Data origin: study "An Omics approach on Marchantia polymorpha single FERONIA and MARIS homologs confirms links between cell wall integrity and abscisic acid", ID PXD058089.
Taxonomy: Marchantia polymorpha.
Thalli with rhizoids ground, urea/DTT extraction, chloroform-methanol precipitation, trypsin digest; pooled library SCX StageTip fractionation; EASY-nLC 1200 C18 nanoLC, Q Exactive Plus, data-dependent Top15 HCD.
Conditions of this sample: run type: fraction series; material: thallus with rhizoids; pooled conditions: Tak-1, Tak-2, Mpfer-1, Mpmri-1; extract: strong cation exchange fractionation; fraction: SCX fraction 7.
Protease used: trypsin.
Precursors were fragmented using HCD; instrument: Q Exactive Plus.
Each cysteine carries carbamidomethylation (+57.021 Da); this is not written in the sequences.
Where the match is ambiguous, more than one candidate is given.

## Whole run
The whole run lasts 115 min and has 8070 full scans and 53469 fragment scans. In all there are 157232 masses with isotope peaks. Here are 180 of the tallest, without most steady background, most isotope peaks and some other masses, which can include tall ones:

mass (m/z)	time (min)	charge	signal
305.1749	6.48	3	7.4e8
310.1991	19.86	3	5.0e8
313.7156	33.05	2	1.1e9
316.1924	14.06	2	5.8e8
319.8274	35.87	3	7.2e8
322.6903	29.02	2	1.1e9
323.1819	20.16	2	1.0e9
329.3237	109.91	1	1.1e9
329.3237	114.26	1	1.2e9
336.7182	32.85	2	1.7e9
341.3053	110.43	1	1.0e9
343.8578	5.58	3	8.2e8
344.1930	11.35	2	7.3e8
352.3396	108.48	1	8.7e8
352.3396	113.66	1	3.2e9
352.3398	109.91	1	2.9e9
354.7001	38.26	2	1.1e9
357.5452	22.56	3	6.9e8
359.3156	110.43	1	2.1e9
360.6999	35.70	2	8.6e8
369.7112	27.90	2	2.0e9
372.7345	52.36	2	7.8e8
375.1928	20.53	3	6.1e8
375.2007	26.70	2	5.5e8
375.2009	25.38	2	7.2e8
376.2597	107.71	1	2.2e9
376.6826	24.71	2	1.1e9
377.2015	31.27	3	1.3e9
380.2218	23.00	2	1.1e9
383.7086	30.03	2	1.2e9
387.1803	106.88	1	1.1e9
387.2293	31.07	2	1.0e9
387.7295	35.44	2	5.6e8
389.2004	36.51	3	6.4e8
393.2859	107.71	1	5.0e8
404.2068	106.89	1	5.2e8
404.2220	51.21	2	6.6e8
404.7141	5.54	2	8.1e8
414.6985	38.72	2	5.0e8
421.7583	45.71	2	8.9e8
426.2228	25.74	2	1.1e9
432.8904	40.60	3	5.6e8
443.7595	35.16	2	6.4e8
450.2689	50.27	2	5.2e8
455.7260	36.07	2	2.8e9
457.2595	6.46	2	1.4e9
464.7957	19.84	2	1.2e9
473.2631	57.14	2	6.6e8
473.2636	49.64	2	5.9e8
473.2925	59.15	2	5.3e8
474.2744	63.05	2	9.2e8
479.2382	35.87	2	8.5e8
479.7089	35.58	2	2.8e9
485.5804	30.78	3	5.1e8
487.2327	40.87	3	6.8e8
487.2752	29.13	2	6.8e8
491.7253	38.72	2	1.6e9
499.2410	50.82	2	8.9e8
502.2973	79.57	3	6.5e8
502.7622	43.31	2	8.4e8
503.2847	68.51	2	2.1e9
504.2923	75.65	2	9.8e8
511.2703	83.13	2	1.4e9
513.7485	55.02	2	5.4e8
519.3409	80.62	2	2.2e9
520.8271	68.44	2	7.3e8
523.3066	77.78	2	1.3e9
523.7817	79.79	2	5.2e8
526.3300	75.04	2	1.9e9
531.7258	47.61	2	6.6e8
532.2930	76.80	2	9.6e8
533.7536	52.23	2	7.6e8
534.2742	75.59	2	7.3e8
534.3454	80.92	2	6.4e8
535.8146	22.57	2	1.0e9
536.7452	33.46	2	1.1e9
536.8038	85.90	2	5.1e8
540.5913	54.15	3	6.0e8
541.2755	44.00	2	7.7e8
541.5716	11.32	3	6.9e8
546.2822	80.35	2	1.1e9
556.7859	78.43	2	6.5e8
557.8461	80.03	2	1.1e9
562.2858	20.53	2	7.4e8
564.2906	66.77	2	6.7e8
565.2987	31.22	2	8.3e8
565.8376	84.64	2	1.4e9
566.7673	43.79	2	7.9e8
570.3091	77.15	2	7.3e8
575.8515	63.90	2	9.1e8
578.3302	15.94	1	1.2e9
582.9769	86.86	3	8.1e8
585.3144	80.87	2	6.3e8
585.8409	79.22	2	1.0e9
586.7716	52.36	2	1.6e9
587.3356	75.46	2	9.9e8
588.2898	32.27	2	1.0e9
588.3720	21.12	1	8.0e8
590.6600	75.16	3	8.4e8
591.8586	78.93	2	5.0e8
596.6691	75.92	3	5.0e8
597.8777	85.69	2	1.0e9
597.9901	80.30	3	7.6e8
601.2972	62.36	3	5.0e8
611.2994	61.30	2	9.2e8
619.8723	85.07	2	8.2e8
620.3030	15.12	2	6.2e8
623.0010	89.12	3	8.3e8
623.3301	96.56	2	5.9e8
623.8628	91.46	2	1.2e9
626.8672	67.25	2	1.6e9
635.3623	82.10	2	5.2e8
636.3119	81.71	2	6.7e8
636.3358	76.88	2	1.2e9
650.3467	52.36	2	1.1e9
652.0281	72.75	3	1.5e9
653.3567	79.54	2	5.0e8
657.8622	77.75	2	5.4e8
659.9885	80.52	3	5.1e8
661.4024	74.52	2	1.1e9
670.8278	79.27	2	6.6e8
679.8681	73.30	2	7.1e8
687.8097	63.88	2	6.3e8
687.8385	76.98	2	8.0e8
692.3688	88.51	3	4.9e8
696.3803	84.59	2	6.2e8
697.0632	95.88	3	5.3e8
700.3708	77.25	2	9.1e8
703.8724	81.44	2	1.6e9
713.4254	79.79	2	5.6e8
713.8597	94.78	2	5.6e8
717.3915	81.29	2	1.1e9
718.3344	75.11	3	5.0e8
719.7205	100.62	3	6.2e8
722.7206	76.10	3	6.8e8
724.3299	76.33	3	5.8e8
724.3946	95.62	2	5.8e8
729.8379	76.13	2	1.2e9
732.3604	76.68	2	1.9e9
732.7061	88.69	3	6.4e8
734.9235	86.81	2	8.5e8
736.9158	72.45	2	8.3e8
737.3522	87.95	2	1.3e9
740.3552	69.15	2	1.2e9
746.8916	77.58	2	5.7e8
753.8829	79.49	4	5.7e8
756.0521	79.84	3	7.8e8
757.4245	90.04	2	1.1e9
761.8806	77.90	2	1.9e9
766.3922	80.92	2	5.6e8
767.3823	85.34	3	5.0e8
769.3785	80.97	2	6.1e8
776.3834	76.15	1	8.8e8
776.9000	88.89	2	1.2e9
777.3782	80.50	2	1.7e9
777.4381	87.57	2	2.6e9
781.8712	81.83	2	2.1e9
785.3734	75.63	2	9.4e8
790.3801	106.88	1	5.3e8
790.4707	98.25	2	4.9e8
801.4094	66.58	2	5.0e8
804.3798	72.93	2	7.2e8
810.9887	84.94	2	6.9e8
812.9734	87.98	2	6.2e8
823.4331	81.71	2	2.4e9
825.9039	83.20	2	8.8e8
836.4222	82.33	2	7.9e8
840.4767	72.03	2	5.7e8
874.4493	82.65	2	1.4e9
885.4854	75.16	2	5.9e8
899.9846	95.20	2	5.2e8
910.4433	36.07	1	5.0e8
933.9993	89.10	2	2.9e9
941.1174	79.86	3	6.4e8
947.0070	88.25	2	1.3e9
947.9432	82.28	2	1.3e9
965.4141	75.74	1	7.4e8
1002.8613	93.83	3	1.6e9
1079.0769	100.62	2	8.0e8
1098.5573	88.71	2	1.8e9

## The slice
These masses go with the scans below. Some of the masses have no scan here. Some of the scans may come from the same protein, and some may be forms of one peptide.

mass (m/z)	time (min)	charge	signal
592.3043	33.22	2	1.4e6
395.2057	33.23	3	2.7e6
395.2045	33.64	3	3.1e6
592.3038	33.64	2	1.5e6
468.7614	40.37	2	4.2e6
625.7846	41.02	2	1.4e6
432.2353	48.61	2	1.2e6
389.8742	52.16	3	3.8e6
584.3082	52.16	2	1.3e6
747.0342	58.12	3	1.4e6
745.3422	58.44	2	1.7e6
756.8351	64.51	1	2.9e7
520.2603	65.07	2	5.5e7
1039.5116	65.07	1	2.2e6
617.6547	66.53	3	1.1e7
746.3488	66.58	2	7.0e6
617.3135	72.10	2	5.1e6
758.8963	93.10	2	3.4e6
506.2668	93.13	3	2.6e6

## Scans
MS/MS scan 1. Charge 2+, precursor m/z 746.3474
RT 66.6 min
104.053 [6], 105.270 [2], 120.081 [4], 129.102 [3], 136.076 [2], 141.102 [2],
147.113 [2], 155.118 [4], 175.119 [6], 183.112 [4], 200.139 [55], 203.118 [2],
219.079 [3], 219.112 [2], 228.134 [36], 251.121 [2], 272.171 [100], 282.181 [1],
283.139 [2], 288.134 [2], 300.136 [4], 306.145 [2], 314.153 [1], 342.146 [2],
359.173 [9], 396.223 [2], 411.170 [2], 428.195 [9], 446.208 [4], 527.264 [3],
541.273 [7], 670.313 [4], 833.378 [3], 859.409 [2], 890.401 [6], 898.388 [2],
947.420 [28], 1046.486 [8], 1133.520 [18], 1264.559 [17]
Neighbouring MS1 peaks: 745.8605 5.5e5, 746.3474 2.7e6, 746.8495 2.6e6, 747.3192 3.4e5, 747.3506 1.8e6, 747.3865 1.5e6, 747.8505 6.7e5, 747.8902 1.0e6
What each peak is: 175.119 [y1 +R]; 272.171 [y2 +P]; 541.273 [y5 +GPD]; 670.313 [y6 +E]; 833.378 [y7 +Y]; 890.401 [y8 +G]; 947.420 [y9 +G]; 1046.486 [y10 +V]; 1133.520 [y11 +S]; 1264.559 [y12 +M]; 228.134 [b2 +NI]; 359.173 [b3 +M]; 446.208 [b4 +S]; 342.146 [b3-NH3]; 428.195 [b4-H2O]; 527.264 [b5-H2O]; 200.139 [a2]; 219.079 [int(MS)]; 104.053 [M immonium]; 136.076 [Y immonium]
Likeliest peptide: NIMSVGGYEGPDPR [99%]
Protein: Conserved oligomeric Golgi complex subunit 4 (AXG93_1774s1140, A0A176W1R8)

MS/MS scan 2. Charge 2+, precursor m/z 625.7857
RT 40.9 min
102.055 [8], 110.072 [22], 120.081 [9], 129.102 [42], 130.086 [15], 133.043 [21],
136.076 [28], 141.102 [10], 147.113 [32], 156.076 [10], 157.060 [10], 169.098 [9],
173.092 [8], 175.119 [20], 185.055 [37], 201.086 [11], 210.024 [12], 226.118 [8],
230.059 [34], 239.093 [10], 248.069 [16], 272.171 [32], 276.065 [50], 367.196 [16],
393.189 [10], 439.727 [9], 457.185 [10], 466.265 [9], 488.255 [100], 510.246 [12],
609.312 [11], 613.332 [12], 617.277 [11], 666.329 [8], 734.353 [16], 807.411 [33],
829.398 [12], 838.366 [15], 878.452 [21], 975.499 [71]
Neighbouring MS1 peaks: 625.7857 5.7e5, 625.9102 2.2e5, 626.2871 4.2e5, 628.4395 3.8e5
What each peak is: 147.113 [y1 +K]; 367.196 [y3 +GY]; 466.265 [y4 +V]; 613.332 [y5 +F]; 807.411 [y7 +GH]; 878.452 [y8 +A]; 439.727 [y8^2]; 975.499 [y9 +P]; 488.255 [y9^2]; 276.065 [b2 +CD]; 129.102 [y1-H2O]; 130.086 [y1-NH3]; 133.043 [a1]; 248.069 [a2]; 141.102 [int(PA-CO)]; 169.098 [int(PA)]; 226.118 [int(PAG)]; 510.246 [int(PAGHF)]; 609.312 [int(PAGHFV)]; 110.072 [H immonium]; 120.081 [F immonium]; 136.076 [Y immonium]
Likeliest peptide: CDPAGHFVGYK [99%]
Protein: Proteasome subunit alpha type (AXG93_2269s1170, A0A176VLW7)

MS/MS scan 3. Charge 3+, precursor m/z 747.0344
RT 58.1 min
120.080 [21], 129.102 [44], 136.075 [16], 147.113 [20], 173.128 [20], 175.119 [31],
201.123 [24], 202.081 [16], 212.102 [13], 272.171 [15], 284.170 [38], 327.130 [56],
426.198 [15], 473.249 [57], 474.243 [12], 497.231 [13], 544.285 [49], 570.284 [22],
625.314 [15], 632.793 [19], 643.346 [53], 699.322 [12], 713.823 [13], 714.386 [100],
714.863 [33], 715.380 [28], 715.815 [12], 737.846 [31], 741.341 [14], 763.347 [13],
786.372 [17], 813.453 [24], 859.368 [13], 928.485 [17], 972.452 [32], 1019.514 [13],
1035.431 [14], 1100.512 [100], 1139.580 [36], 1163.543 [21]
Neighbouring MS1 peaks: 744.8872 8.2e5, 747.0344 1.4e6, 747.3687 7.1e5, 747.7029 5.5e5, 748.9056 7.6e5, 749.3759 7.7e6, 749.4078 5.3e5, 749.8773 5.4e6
What each peak is: 175.119 [y1 +R]; 473.249 [y5]; 544.285 [y6 +A]; 643.346 [y7 +V]; 714.386 [y8 +A]; 813.453 [y9 +V]; 928.485 [y10 +D]; 1139.580 [y12 +PN]; 570.284 [y12^2]; 1019.514 [y20^2]; 202.081 [b2 +SN]; 859.368 [b8]; 972.452 [b9 +I]; 1100.512 [b10 +Q]; 713.823 [b13^2 +PND]; 763.347 [b14^2 +V]; 625.314 [y13-H2O^2]; 212.102 [int(PN)]; 327.130 [int(PND)]; 426.198 [int(PNDV)]; 497.231 [int(PNDVA)]
Likeliest peptide: SNDASRPMIQPNDVAVAPGSGR [99%]
Protein: SMP-30/Gluconolactonase/LRE-like region domain-containing protein (Mp_1g25000, A0AAF6AU18)

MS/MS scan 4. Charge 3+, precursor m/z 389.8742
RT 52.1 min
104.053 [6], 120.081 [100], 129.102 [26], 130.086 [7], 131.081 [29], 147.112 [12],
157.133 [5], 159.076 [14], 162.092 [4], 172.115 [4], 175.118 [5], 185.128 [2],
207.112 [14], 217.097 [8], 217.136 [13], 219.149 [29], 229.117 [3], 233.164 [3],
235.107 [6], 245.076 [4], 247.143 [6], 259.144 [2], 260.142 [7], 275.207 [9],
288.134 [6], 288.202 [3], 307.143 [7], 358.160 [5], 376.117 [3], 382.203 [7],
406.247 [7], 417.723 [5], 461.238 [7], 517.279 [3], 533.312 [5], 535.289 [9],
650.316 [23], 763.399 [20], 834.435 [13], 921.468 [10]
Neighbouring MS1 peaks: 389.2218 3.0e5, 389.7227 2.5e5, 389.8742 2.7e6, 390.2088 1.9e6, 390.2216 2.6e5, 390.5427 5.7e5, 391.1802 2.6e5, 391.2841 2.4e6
What each peak is: 147.112 [y1 +K]; 275.207 [y2 +K]; 406.247 [y3 +M]; 535.289 [y4 +E]; 650.316 [y5 +D]; 763.399 [y6 +L]; 382.203 [y6^2]; 834.435 [y7 +A]; 417.723 [y7^2]; 921.468 [y8 +S]; 461.238 [y8^2]; 247.143 [b2 +VF]; 129.102 [y1-H2O]; 130.086 [y1-NH3]; 517.279 [y4-H2O]; 259.144 [y4-H2O^2]; 219.149 [a2]; 131.081 [int(SA-CO)]; 157.133 [int(AL-CO)]; 159.076 [int(SA)]; 185.128 [int(AL)]; 207.112 [int(FS-CO)]; 217.097 [int(FS-H2O)]; 229.117 [int(LD)]; 235.107 [int(FS)]; 245.076 [int(DE)]; 260.142 [int(MK)]; 358.160 [int(LDE)]; 376.117 [int(DEM)]; 104.053 [M immonium]; 120.081 [F immonium]
Likeliest peptide: VFSALDEMKK [99%]
Protein: Small ribosomal subunit protein bS20c (AXG93_1881s1280, A0A176W485)

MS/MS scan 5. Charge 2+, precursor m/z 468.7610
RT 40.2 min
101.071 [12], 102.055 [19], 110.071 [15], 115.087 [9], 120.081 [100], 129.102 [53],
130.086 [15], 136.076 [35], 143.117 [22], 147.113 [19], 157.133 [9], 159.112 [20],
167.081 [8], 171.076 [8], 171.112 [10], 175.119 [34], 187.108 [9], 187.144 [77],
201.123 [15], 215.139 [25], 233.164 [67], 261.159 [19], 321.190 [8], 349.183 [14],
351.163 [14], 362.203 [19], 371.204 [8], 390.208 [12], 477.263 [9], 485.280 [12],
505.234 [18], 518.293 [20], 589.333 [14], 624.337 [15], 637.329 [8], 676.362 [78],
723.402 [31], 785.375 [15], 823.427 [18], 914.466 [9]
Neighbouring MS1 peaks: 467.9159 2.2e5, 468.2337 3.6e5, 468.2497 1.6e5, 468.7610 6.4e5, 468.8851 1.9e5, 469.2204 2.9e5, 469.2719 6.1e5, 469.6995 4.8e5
What each peak is: 147.113 [y1 +K]; 362.203 [y4 +GSA]; 518.293 [y6 +GV]; 589.333 [y7 +A]; 676.362 [y8 +S]; 823.427 [y9 +F]; 261.159 [b2 +LF]; 129.102 [y1-H2O]; 130.086 [y1-NH3]; 201.123 [y2-NH3]; 233.164 [a2]; 120.081 [F immonium]
Likeliest peptide: LFSAGVGSAK [99%]
Protein: Conserved oligomeric Golgi complex subunit 4 (AXG93_1774s1140, A0A176W1R8)

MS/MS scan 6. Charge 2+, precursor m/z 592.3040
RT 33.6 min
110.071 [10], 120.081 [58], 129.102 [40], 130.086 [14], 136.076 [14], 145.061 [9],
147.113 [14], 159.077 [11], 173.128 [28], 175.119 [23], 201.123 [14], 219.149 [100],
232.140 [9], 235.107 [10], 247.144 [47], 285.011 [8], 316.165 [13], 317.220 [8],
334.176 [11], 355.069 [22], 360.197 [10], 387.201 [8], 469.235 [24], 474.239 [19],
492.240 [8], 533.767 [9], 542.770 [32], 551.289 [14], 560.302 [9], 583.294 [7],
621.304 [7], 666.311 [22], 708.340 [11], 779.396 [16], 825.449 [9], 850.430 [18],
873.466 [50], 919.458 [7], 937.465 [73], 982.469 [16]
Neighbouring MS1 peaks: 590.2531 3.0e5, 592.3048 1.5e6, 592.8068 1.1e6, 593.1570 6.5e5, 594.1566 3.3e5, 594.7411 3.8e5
Compared with scan 4, the neutral mass is about 15.99 Da heavier. Recurring here: scan 4's b2 and y1. Moved by the same mass: scan 4's y4 to 551.289, y5 to 666.311, y6 to 779.396, y7 to 850.430, y8 to 937.465.
What each peak is: 147.113 [y1 +K]; 551.289 [y4 +EM[+15.9949]K]; 666.311 [y5 +D]; 779.396 [y6 +L]; 850.430 [y7 +A]; 937.465 [y8 +S]; 469.235 [y8^2]; 542.770 [y9^2 +F]; 247.144 [b2 +VF]; 334.176 [b3 +S]; 129.102 [y1-H2O]; 130.086 [y1-NH3]; 873.466 [y8-CH4SO]; 919.458 [y8-H2O]; 533.767 [y9-H2O^2]; 316.165 [b3-H2O]; 387.201 [b4-H2O]; 219.149 [a2]; 560.302 [p-CH4SO^2]; 583.294 [p-H2O^2]; 159.077 [int(SA)]; 235.107 [int(FS)]; 120.081 [F immonium]
Likeliest peptide: VFSALDEM[+15.9949]KK [99%]
Protein: Small ribosomal subunit protein bS20c (AXG93_1881s1280, A0A176W485)

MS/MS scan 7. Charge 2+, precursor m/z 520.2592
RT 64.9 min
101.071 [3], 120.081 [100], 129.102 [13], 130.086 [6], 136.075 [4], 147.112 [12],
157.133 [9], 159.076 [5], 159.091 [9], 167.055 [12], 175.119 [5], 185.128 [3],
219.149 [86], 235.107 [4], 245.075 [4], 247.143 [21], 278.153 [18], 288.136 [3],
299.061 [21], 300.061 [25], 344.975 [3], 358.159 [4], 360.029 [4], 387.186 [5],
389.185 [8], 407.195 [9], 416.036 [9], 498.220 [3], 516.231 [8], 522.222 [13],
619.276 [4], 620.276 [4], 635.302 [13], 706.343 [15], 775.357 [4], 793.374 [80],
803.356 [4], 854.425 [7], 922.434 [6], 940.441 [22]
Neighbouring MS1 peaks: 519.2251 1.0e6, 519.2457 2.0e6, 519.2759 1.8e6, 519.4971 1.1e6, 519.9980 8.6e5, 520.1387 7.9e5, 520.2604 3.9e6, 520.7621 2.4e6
Compared with scan 4, the neutral mass is about 128.10 Da lighter. Recurring here: scan 4's b2 and y1. Moved by the same mass: scan 4's y3 to 278.153 (y2 here), y4 to 407.195 (y3 here), y5 to 522.222 (y4 here), y6 to 635.302 (y5 here), y7 to 706.343 (y6 here).
What each peak is: 147.112 [y1 +K]; 278.153 [y2 +M]; 407.195 [y3 +E]; 522.222 [y4 +D]; 635.302 [y5 +L]; 706.343 [y6 +A]; 793.374 [y7 +S]; 940.441 [y8 +F]; 247.143 [b2 +VF]; 129.102 [y1-H2O]; 130.086 [y1-NH3]; 389.185 [y3-H2O]; 775.357 [y7-H2O]; 922.434 [y8-H2O]; 219.149 [a2]; 157.133 [int(AL-CO)]; 159.076 [int(SA)]; 185.128 [int(AL)]; 235.107 [int(FS)]; 245.075 [int(DE)]; 358.159 [int(LDE)]; 387.186 [int(SALD)]; 120.081 [F immonium]
Likeliest peptide: VFSALDEMK [99%]
Protein: Small ribosomal subunit protein bS20c (AXG93_1881s1280, A0A176W485)

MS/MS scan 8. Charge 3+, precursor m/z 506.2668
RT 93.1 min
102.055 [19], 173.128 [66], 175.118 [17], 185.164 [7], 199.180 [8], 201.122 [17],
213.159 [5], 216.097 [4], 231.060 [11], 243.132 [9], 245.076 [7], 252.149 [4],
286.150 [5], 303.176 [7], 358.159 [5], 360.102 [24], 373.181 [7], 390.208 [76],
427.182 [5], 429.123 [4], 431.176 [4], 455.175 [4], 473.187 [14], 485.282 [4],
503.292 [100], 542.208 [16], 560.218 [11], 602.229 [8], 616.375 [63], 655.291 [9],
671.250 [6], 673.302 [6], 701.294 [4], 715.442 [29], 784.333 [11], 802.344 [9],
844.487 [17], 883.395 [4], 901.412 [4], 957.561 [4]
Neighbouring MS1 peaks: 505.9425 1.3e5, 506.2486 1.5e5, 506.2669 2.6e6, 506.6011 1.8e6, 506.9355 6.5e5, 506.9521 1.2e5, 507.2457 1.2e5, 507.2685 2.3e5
What each peak is: 175.118 [y1 +R]; 303.176 [y2 +Q]; 390.208 [y3 +S]; 503.292 [y4 +L]; 252.149 [y4^2]; 616.375 [y5 +L]; 715.442 [y6 +V]; 844.487 [y7 +E]; 957.561 [y8 +L]; 201.122 [b2 +SI]; 431.176 [b4 +DD]; 560.218 [b5 +E]; 673.302 [b6 +L]; 802.344 [b7 +E]; 901.412 [b8 +V]; 286.150 [y2-NH3]; 373.181 [y3-NH3]; 485.282 [y4-H2O]; 542.208 [b5-H2O]; 655.291 [b6-H2O]; 784.333 [b7-H2O]; 883.395 [b8-H2O]; 173.128 [a2]; 185.164 [int(VL-CO)]; 213.159 [int(VL)]; 216.097 [int(SQ)]; 231.060 [int(DD)]; 243.132 [int(EL)]; 245.076 [int(DE)]; 358.159 [int(DEL)]; 360.102 [int(DDE)]; 473.187 [int(IDDE)]; 102.055 [E immonium]
Likeliest peptide: SIDDELEVLLSQR [99%]
Protein: Conserved oligomeric Golgi complex subunit 4 (AXG93_1774s1140, A0A176W1R8)

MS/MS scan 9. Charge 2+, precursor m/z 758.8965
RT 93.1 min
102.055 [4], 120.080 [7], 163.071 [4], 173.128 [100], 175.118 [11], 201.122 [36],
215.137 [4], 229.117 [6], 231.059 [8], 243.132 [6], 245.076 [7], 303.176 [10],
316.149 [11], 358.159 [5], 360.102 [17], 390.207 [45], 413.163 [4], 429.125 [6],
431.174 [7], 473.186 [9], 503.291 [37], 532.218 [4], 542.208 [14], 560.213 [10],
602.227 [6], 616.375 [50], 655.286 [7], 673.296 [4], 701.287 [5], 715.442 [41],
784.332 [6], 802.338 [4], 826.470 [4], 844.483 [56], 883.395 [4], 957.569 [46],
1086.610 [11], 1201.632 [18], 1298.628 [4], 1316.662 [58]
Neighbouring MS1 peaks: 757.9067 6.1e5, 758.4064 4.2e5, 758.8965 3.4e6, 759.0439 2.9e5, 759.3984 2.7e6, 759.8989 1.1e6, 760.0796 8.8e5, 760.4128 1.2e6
The same neutral mass as scan 8, in a different charge state and at about the same time. The peaks in common include scan 8's y1, y2, y3, y4, y5, y6, y7 and y8.
What each peak is: 175.118 [y1 +R]; 303.176 [y2 +Q]; 390.207 [y3 +S]; 503.291 [y4 +L]; 616.375 [y5 +L]; 715.442 [y6 +V]; 844.483 [y7 +E]; 957.569 [y8 +L]; 1086.610 [y9 +E]; 1201.632 [y10 +D]; 1316.662 [y11 +D]; 201.122 [b2 +SI]; 316.149 [b3 +D]; 431.174 [b4 +D]; 560.213 [b5 +E]; 673.296 [b6 +L]; 802.338 [b7 +E]; 826.470 [y7-H2O]; 413.163 [b4-H2O]; 542.208 [b5-H2O]; 655.286 [b6-H2O]; 784.332 [b7-H2O]; 883.395 [b8-H2O]; 173.128 [a2]; 532.218 [a5]; 215.137 [int(EL-CO)]; 229.117 [int(ID)]; 231.059 [int(DD)]; 243.132 [int(EL)]; 245.076 [int(DE)]; 358.159 [int(DEL)]; 360.102 [int(DDE)]; 473.186 [int(IDDE)]; 102.055 [E immonium]
Likeliest peptide: SIDDELEVLLSQR [99%]
Protein: Conserved oligomeric Golgi complex subunit 4 (AXG93_1774s1140, A0A176W1R8)

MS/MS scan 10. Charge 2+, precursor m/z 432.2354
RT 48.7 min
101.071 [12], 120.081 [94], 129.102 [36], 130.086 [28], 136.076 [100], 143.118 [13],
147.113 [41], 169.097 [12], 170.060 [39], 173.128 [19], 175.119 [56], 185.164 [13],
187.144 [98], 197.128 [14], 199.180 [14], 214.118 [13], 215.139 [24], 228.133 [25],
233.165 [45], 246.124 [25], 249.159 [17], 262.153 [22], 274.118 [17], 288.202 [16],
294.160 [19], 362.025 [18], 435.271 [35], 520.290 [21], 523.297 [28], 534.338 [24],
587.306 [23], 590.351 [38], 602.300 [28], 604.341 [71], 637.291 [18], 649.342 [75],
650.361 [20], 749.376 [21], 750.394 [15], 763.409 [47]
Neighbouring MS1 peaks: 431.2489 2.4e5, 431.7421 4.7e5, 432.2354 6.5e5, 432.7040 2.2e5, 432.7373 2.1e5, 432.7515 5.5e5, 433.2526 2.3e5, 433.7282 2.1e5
What each peak is: none
Likeliest peptide: unidentified

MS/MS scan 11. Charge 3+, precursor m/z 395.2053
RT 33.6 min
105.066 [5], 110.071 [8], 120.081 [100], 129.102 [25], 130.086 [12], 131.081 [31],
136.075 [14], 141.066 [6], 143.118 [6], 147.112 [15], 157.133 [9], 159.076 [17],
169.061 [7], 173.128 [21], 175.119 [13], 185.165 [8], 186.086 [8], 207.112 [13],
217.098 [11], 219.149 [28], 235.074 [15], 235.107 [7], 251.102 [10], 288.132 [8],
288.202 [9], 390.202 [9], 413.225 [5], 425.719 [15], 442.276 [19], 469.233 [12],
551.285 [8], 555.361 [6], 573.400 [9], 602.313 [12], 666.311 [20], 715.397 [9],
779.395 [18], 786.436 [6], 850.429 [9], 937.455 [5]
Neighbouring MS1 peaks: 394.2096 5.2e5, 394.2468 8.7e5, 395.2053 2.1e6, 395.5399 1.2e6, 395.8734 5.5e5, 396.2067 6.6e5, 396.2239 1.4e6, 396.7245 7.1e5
The same neutral mass as scan 6, at another charge and at about the same time. Shared peaks include that scan's y1, y4, y5, y6, y7, y8 and y8^2.
What each peak is: 147.112 [y1 +K]; 551.285 [y4 +EM[+15.9949]K]; 666.311 [y5 +D]; 779.395 [y6 +L]; 390.202 [y6^2]; 850.429 [y7 +A]; 425.719 [y7^2]; 937.455 [y8 +S]; 469.233 [y8^2]; 129.102 [y1-H2O]; 130.086 [y1-NH3]; 602.313 [y5-CH4SO]; 715.397 [y6-CH4SO]; 786.436 [y7-CH4SO]; 219.149 [a2]; 131.081 [int(SA-CO)]; 141.066 [int(SA-H2O)]; 159.076 [int(SA)]; 207.112 [int(FS-CO)]; 217.098 [int(FS-H2O)]; 235.107 [int(FS)]; 120.081 [F immonium]
Likeliest peptide: VFSALDEM[+15.9949]KK [99%]
Protein: Small ribosomal subunit protein bS20c (AXG93_1881s1280, A0A176W485)

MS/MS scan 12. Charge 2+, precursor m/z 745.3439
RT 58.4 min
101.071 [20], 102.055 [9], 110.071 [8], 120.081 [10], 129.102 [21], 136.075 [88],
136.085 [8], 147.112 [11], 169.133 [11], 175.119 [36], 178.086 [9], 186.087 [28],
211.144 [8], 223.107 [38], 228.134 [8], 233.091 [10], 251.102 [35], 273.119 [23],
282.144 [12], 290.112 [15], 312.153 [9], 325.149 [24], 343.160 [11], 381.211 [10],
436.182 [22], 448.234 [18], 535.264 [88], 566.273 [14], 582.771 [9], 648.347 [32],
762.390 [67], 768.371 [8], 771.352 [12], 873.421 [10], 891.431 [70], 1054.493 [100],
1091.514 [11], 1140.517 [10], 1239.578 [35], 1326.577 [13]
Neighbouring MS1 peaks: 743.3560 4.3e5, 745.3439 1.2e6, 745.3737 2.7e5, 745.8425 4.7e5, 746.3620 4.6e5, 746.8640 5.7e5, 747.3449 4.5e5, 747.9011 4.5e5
What each peak is: 175.119 [y1 +R]; 448.234 [y3 +CL]; 535.264 [y4 +S]; 648.347 [y5 +I]; 762.390 [y6 +N]; 891.431 [y7 +E]; 1054.493 [y8 +Y]; 1239.578 [y10 +GQ]; 251.102 [b2 +YS]; 436.182 [b4 +GQ]; 873.421 [y7-H2O]; 582.771 [y9-H2O^2]; 233.091 [b2-H2O]; 290.112 [b3-H2O]; 223.107 [a2]; 186.087 [int(GQ)]; 228.134 [int(NI)]; 273.119 [int(SGQ)]; 101.071 [Q immonium]; 102.055 [E immonium]; 136.075 [Y immonium]
Likeliest peptide: YSGQYENISCLR [99%]
Protein: tRNA (guanine-N(7)-)-methyltransferase (AXG93_2253s1190, A0A176VS63)

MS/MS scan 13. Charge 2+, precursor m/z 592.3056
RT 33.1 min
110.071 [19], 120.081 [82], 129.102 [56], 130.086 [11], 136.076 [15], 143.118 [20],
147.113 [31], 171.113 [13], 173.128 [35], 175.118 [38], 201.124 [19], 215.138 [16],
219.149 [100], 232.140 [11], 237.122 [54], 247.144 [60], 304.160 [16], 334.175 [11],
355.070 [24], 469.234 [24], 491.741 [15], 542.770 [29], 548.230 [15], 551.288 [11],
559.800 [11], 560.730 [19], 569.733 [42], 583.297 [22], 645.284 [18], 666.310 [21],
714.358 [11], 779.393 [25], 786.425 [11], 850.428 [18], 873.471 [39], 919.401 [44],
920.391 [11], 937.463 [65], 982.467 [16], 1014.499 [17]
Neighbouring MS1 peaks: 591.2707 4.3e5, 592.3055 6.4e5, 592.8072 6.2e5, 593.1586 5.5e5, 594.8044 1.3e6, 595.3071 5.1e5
Same neutral mass as scan 11, in a different charge state. Recurring here: scan 11's y1, y4, y5, y6, y7, y8 and y8^2.
What each peak is: 147.113 [y1 +K]; 551.288 [y4 +EM[+15.9949]K]; 666.310 [y5 +D]; 779.393 [y6 +L]; 850.428 [y7 +A]; 937.463 [y8 +S]; 469.234 [y8^2]; 542.770 [y9^2 +F]; 247.144 [b2 +VF]; 334.175 [b3 +S]; 129.102 [y1-H2O]; 130.086 [y1-NH3]; 219.149 [a2]; 583.297 [p-H2O^2]; 120.081 [F immonium]
Likeliest peptide: VFSALDEM[+15.9949]KK [99%]
Protein: Small ribosomal subunit protein bS20c (AXG93_1881s1280, A0A176W485)

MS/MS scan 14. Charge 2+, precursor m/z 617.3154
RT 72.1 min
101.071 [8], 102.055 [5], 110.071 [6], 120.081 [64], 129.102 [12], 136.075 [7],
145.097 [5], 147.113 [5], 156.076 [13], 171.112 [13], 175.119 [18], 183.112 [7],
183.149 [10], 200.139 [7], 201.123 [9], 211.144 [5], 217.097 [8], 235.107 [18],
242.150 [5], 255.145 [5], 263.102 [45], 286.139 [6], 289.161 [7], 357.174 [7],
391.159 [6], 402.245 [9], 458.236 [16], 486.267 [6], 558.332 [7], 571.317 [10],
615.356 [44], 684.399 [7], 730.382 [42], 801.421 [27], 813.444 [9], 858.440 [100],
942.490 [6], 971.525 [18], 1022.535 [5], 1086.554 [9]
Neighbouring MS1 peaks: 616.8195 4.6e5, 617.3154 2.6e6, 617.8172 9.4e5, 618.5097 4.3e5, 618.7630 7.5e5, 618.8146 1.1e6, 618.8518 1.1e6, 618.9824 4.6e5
What each peak is: 175.119 [y1 +R]; 289.161 [y2 +N]; 402.245 [y3 +L]; 558.332 [y5 +GV]; 615.356 [y6 +G]; 730.382 [y7 +D]; 801.421 [y8 +A]; 858.440 [y9 +G]; 971.525 [y10 +I]; 486.267 [y10^2]; 1086.554 [y11 +D]; 263.102 [b2 +FD]; 235.107 [a2]; 171.112 [int(IG)]; 242.150 [int(IGA)]; 286.139 [int(DIG)]; 357.174 [int(DIGA)]; 120.081 [F immonium]
Likeliest peptide: FDIGADGGVLNR [99%]
Protein: SMP-30/Gluconolactonase/LRE-like region domain-containing protein (Mp_1g25000, A0AAF6AU18)

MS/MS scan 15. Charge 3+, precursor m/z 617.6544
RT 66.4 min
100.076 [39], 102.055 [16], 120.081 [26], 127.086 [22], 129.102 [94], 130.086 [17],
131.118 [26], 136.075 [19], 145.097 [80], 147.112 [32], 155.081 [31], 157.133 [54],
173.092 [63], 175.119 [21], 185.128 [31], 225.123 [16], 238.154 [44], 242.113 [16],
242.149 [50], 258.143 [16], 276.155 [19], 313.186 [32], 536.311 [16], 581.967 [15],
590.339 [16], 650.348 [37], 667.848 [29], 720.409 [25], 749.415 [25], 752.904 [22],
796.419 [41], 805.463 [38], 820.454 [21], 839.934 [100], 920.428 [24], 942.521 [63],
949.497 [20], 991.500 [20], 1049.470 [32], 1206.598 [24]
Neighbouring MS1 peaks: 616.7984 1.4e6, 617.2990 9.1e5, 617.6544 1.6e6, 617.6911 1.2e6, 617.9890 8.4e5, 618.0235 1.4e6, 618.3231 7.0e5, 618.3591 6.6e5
What each peak is: 147.112 [y1 +K]; 276.155 [y2 +E]; 536.311 [y4 +FL]; 650.348 [y5 +N]; 749.415 [y6 +V]; 820.454 [y7 +A]; 949.497 [y8 +E]; 1206.598 [y10 +EQ]; 667.848 [y11^2 +K]; 752.904 [y13^2 +GL]; 796.419 [y14^2 +S]; 839.934 [y15^2 +S]; 173.092 [b2 +AT]; 129.102 [y1-H2O]; 130.086 [y1-NH3]; 258.143 [y2-H2O]; 155.081 [b2-H2O]; 242.113 [b3-H2O]; 145.097 [a2]; 102.055 [E immonium]; 120.081 [F immonium]
Likeliest peptide: ATSSGLKEQEAVNFLEK [99%]
Protein: Proteasome subunit alpha type (AXG93_2269s1170, A0A176VLW7)

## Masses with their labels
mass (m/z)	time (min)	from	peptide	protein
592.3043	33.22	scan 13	VFSALDEM[+15.9949]KK	Small ribosomal subunit protein bS20c (A0A176W485)
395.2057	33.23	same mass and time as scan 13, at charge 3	VFSALDEM[+15.9949]KK	Small ribosomal subunit protein bS20c (A0A176W485)
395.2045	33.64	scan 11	VFSALDEM[+15.9949]KK	Small ribosomal subunit protein bS20c (A0A176W485)
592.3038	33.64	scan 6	VFSALDEM[+15.9949]KK	Small ribosomal subunit protein bS20c (A0A176W485)
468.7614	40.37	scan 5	LFSAGVGSAK	Conserved oligomeric Golgi complex subunit 4 (A0A176W1R8)
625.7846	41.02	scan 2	CDPAGHFVGYK	Proteasome subunit alpha type (A0A176VLW7)
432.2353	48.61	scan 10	unknown	-
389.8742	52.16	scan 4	VFSALDEMKK	Small ribosomal subunit protein bS20c (A0A176W485)
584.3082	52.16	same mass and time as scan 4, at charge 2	VFSALDEMKK	Small ribosomal subunit protein bS20c (A0A176W485)
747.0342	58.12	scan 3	SNDASRPMIQPNDVAVAPGSGR	SMP-30/Gluconolactonase/LRE-like region domain-containing protein (A0AAF6AU18)
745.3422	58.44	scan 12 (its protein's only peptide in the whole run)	YSGQYENISCLR	tRNA (guanine-N(7)-)-methyltransferase (A0A176VS63) (rests on one peptide)
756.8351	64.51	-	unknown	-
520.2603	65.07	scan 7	VFSALDEMK	Small ribosomal subunit protein bS20c (A0A176W485)
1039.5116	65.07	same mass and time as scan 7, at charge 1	VFSALDEMK	Small ribosomal subunit protein bS20c (A0A176W485)
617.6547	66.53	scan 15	ATSSGLKEQEAVNFLEK	Proteasome subunit alpha type (A0A176VLW7)
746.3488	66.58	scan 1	NIMSVGGYEGPDPR	Conserved oligomeric Golgi complex subunit 4 (A0A176W1R8)
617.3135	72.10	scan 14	FDIGADGGVLNR	SMP-30/Gluconolactonase/LRE-like region domain-containing protein (A0AAF6AU18)
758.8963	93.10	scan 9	SIDDELEVLLSQR	Conserved oligomeric Golgi complex subunit 4 (A0A176W1R8)
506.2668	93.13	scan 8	SIDDELEVLLSQR	Conserved oligomeric Golgi complex subunit 4 (A0A176W1R8)

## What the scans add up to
- Scans 1, 5, 8 and 9: 3 peptides of Conserved oligomeric Golgi complex subunit 4 (AXG93_1774s1140, A0A176W1R8). These scans cover residues 27-39, 315-328 and 475-484 of its 725 residues.
- Scans 2 and 15: 2 peptides of Proteasome subunit alpha type (AXG93_2269s1170, A0A176VLW7). These scans cover residues 154-181 of its 246 residues.
- Scans 3 and 14: 2 peptides of SMP-30/Gluconolactonase/LRE-like region domain-containing protein (Mp_1g25000, A0AAF6AU18). These scans cover residues 153-174 and 257-268 of its 381 residues.
- Scans 4, 6, 7, 11 and 13: 2 peptides of Small ribosomal subunit protein bS20c (AXG93_1881s1280, A0A176W485). These scans cover residues 110-119 of its 183 residues.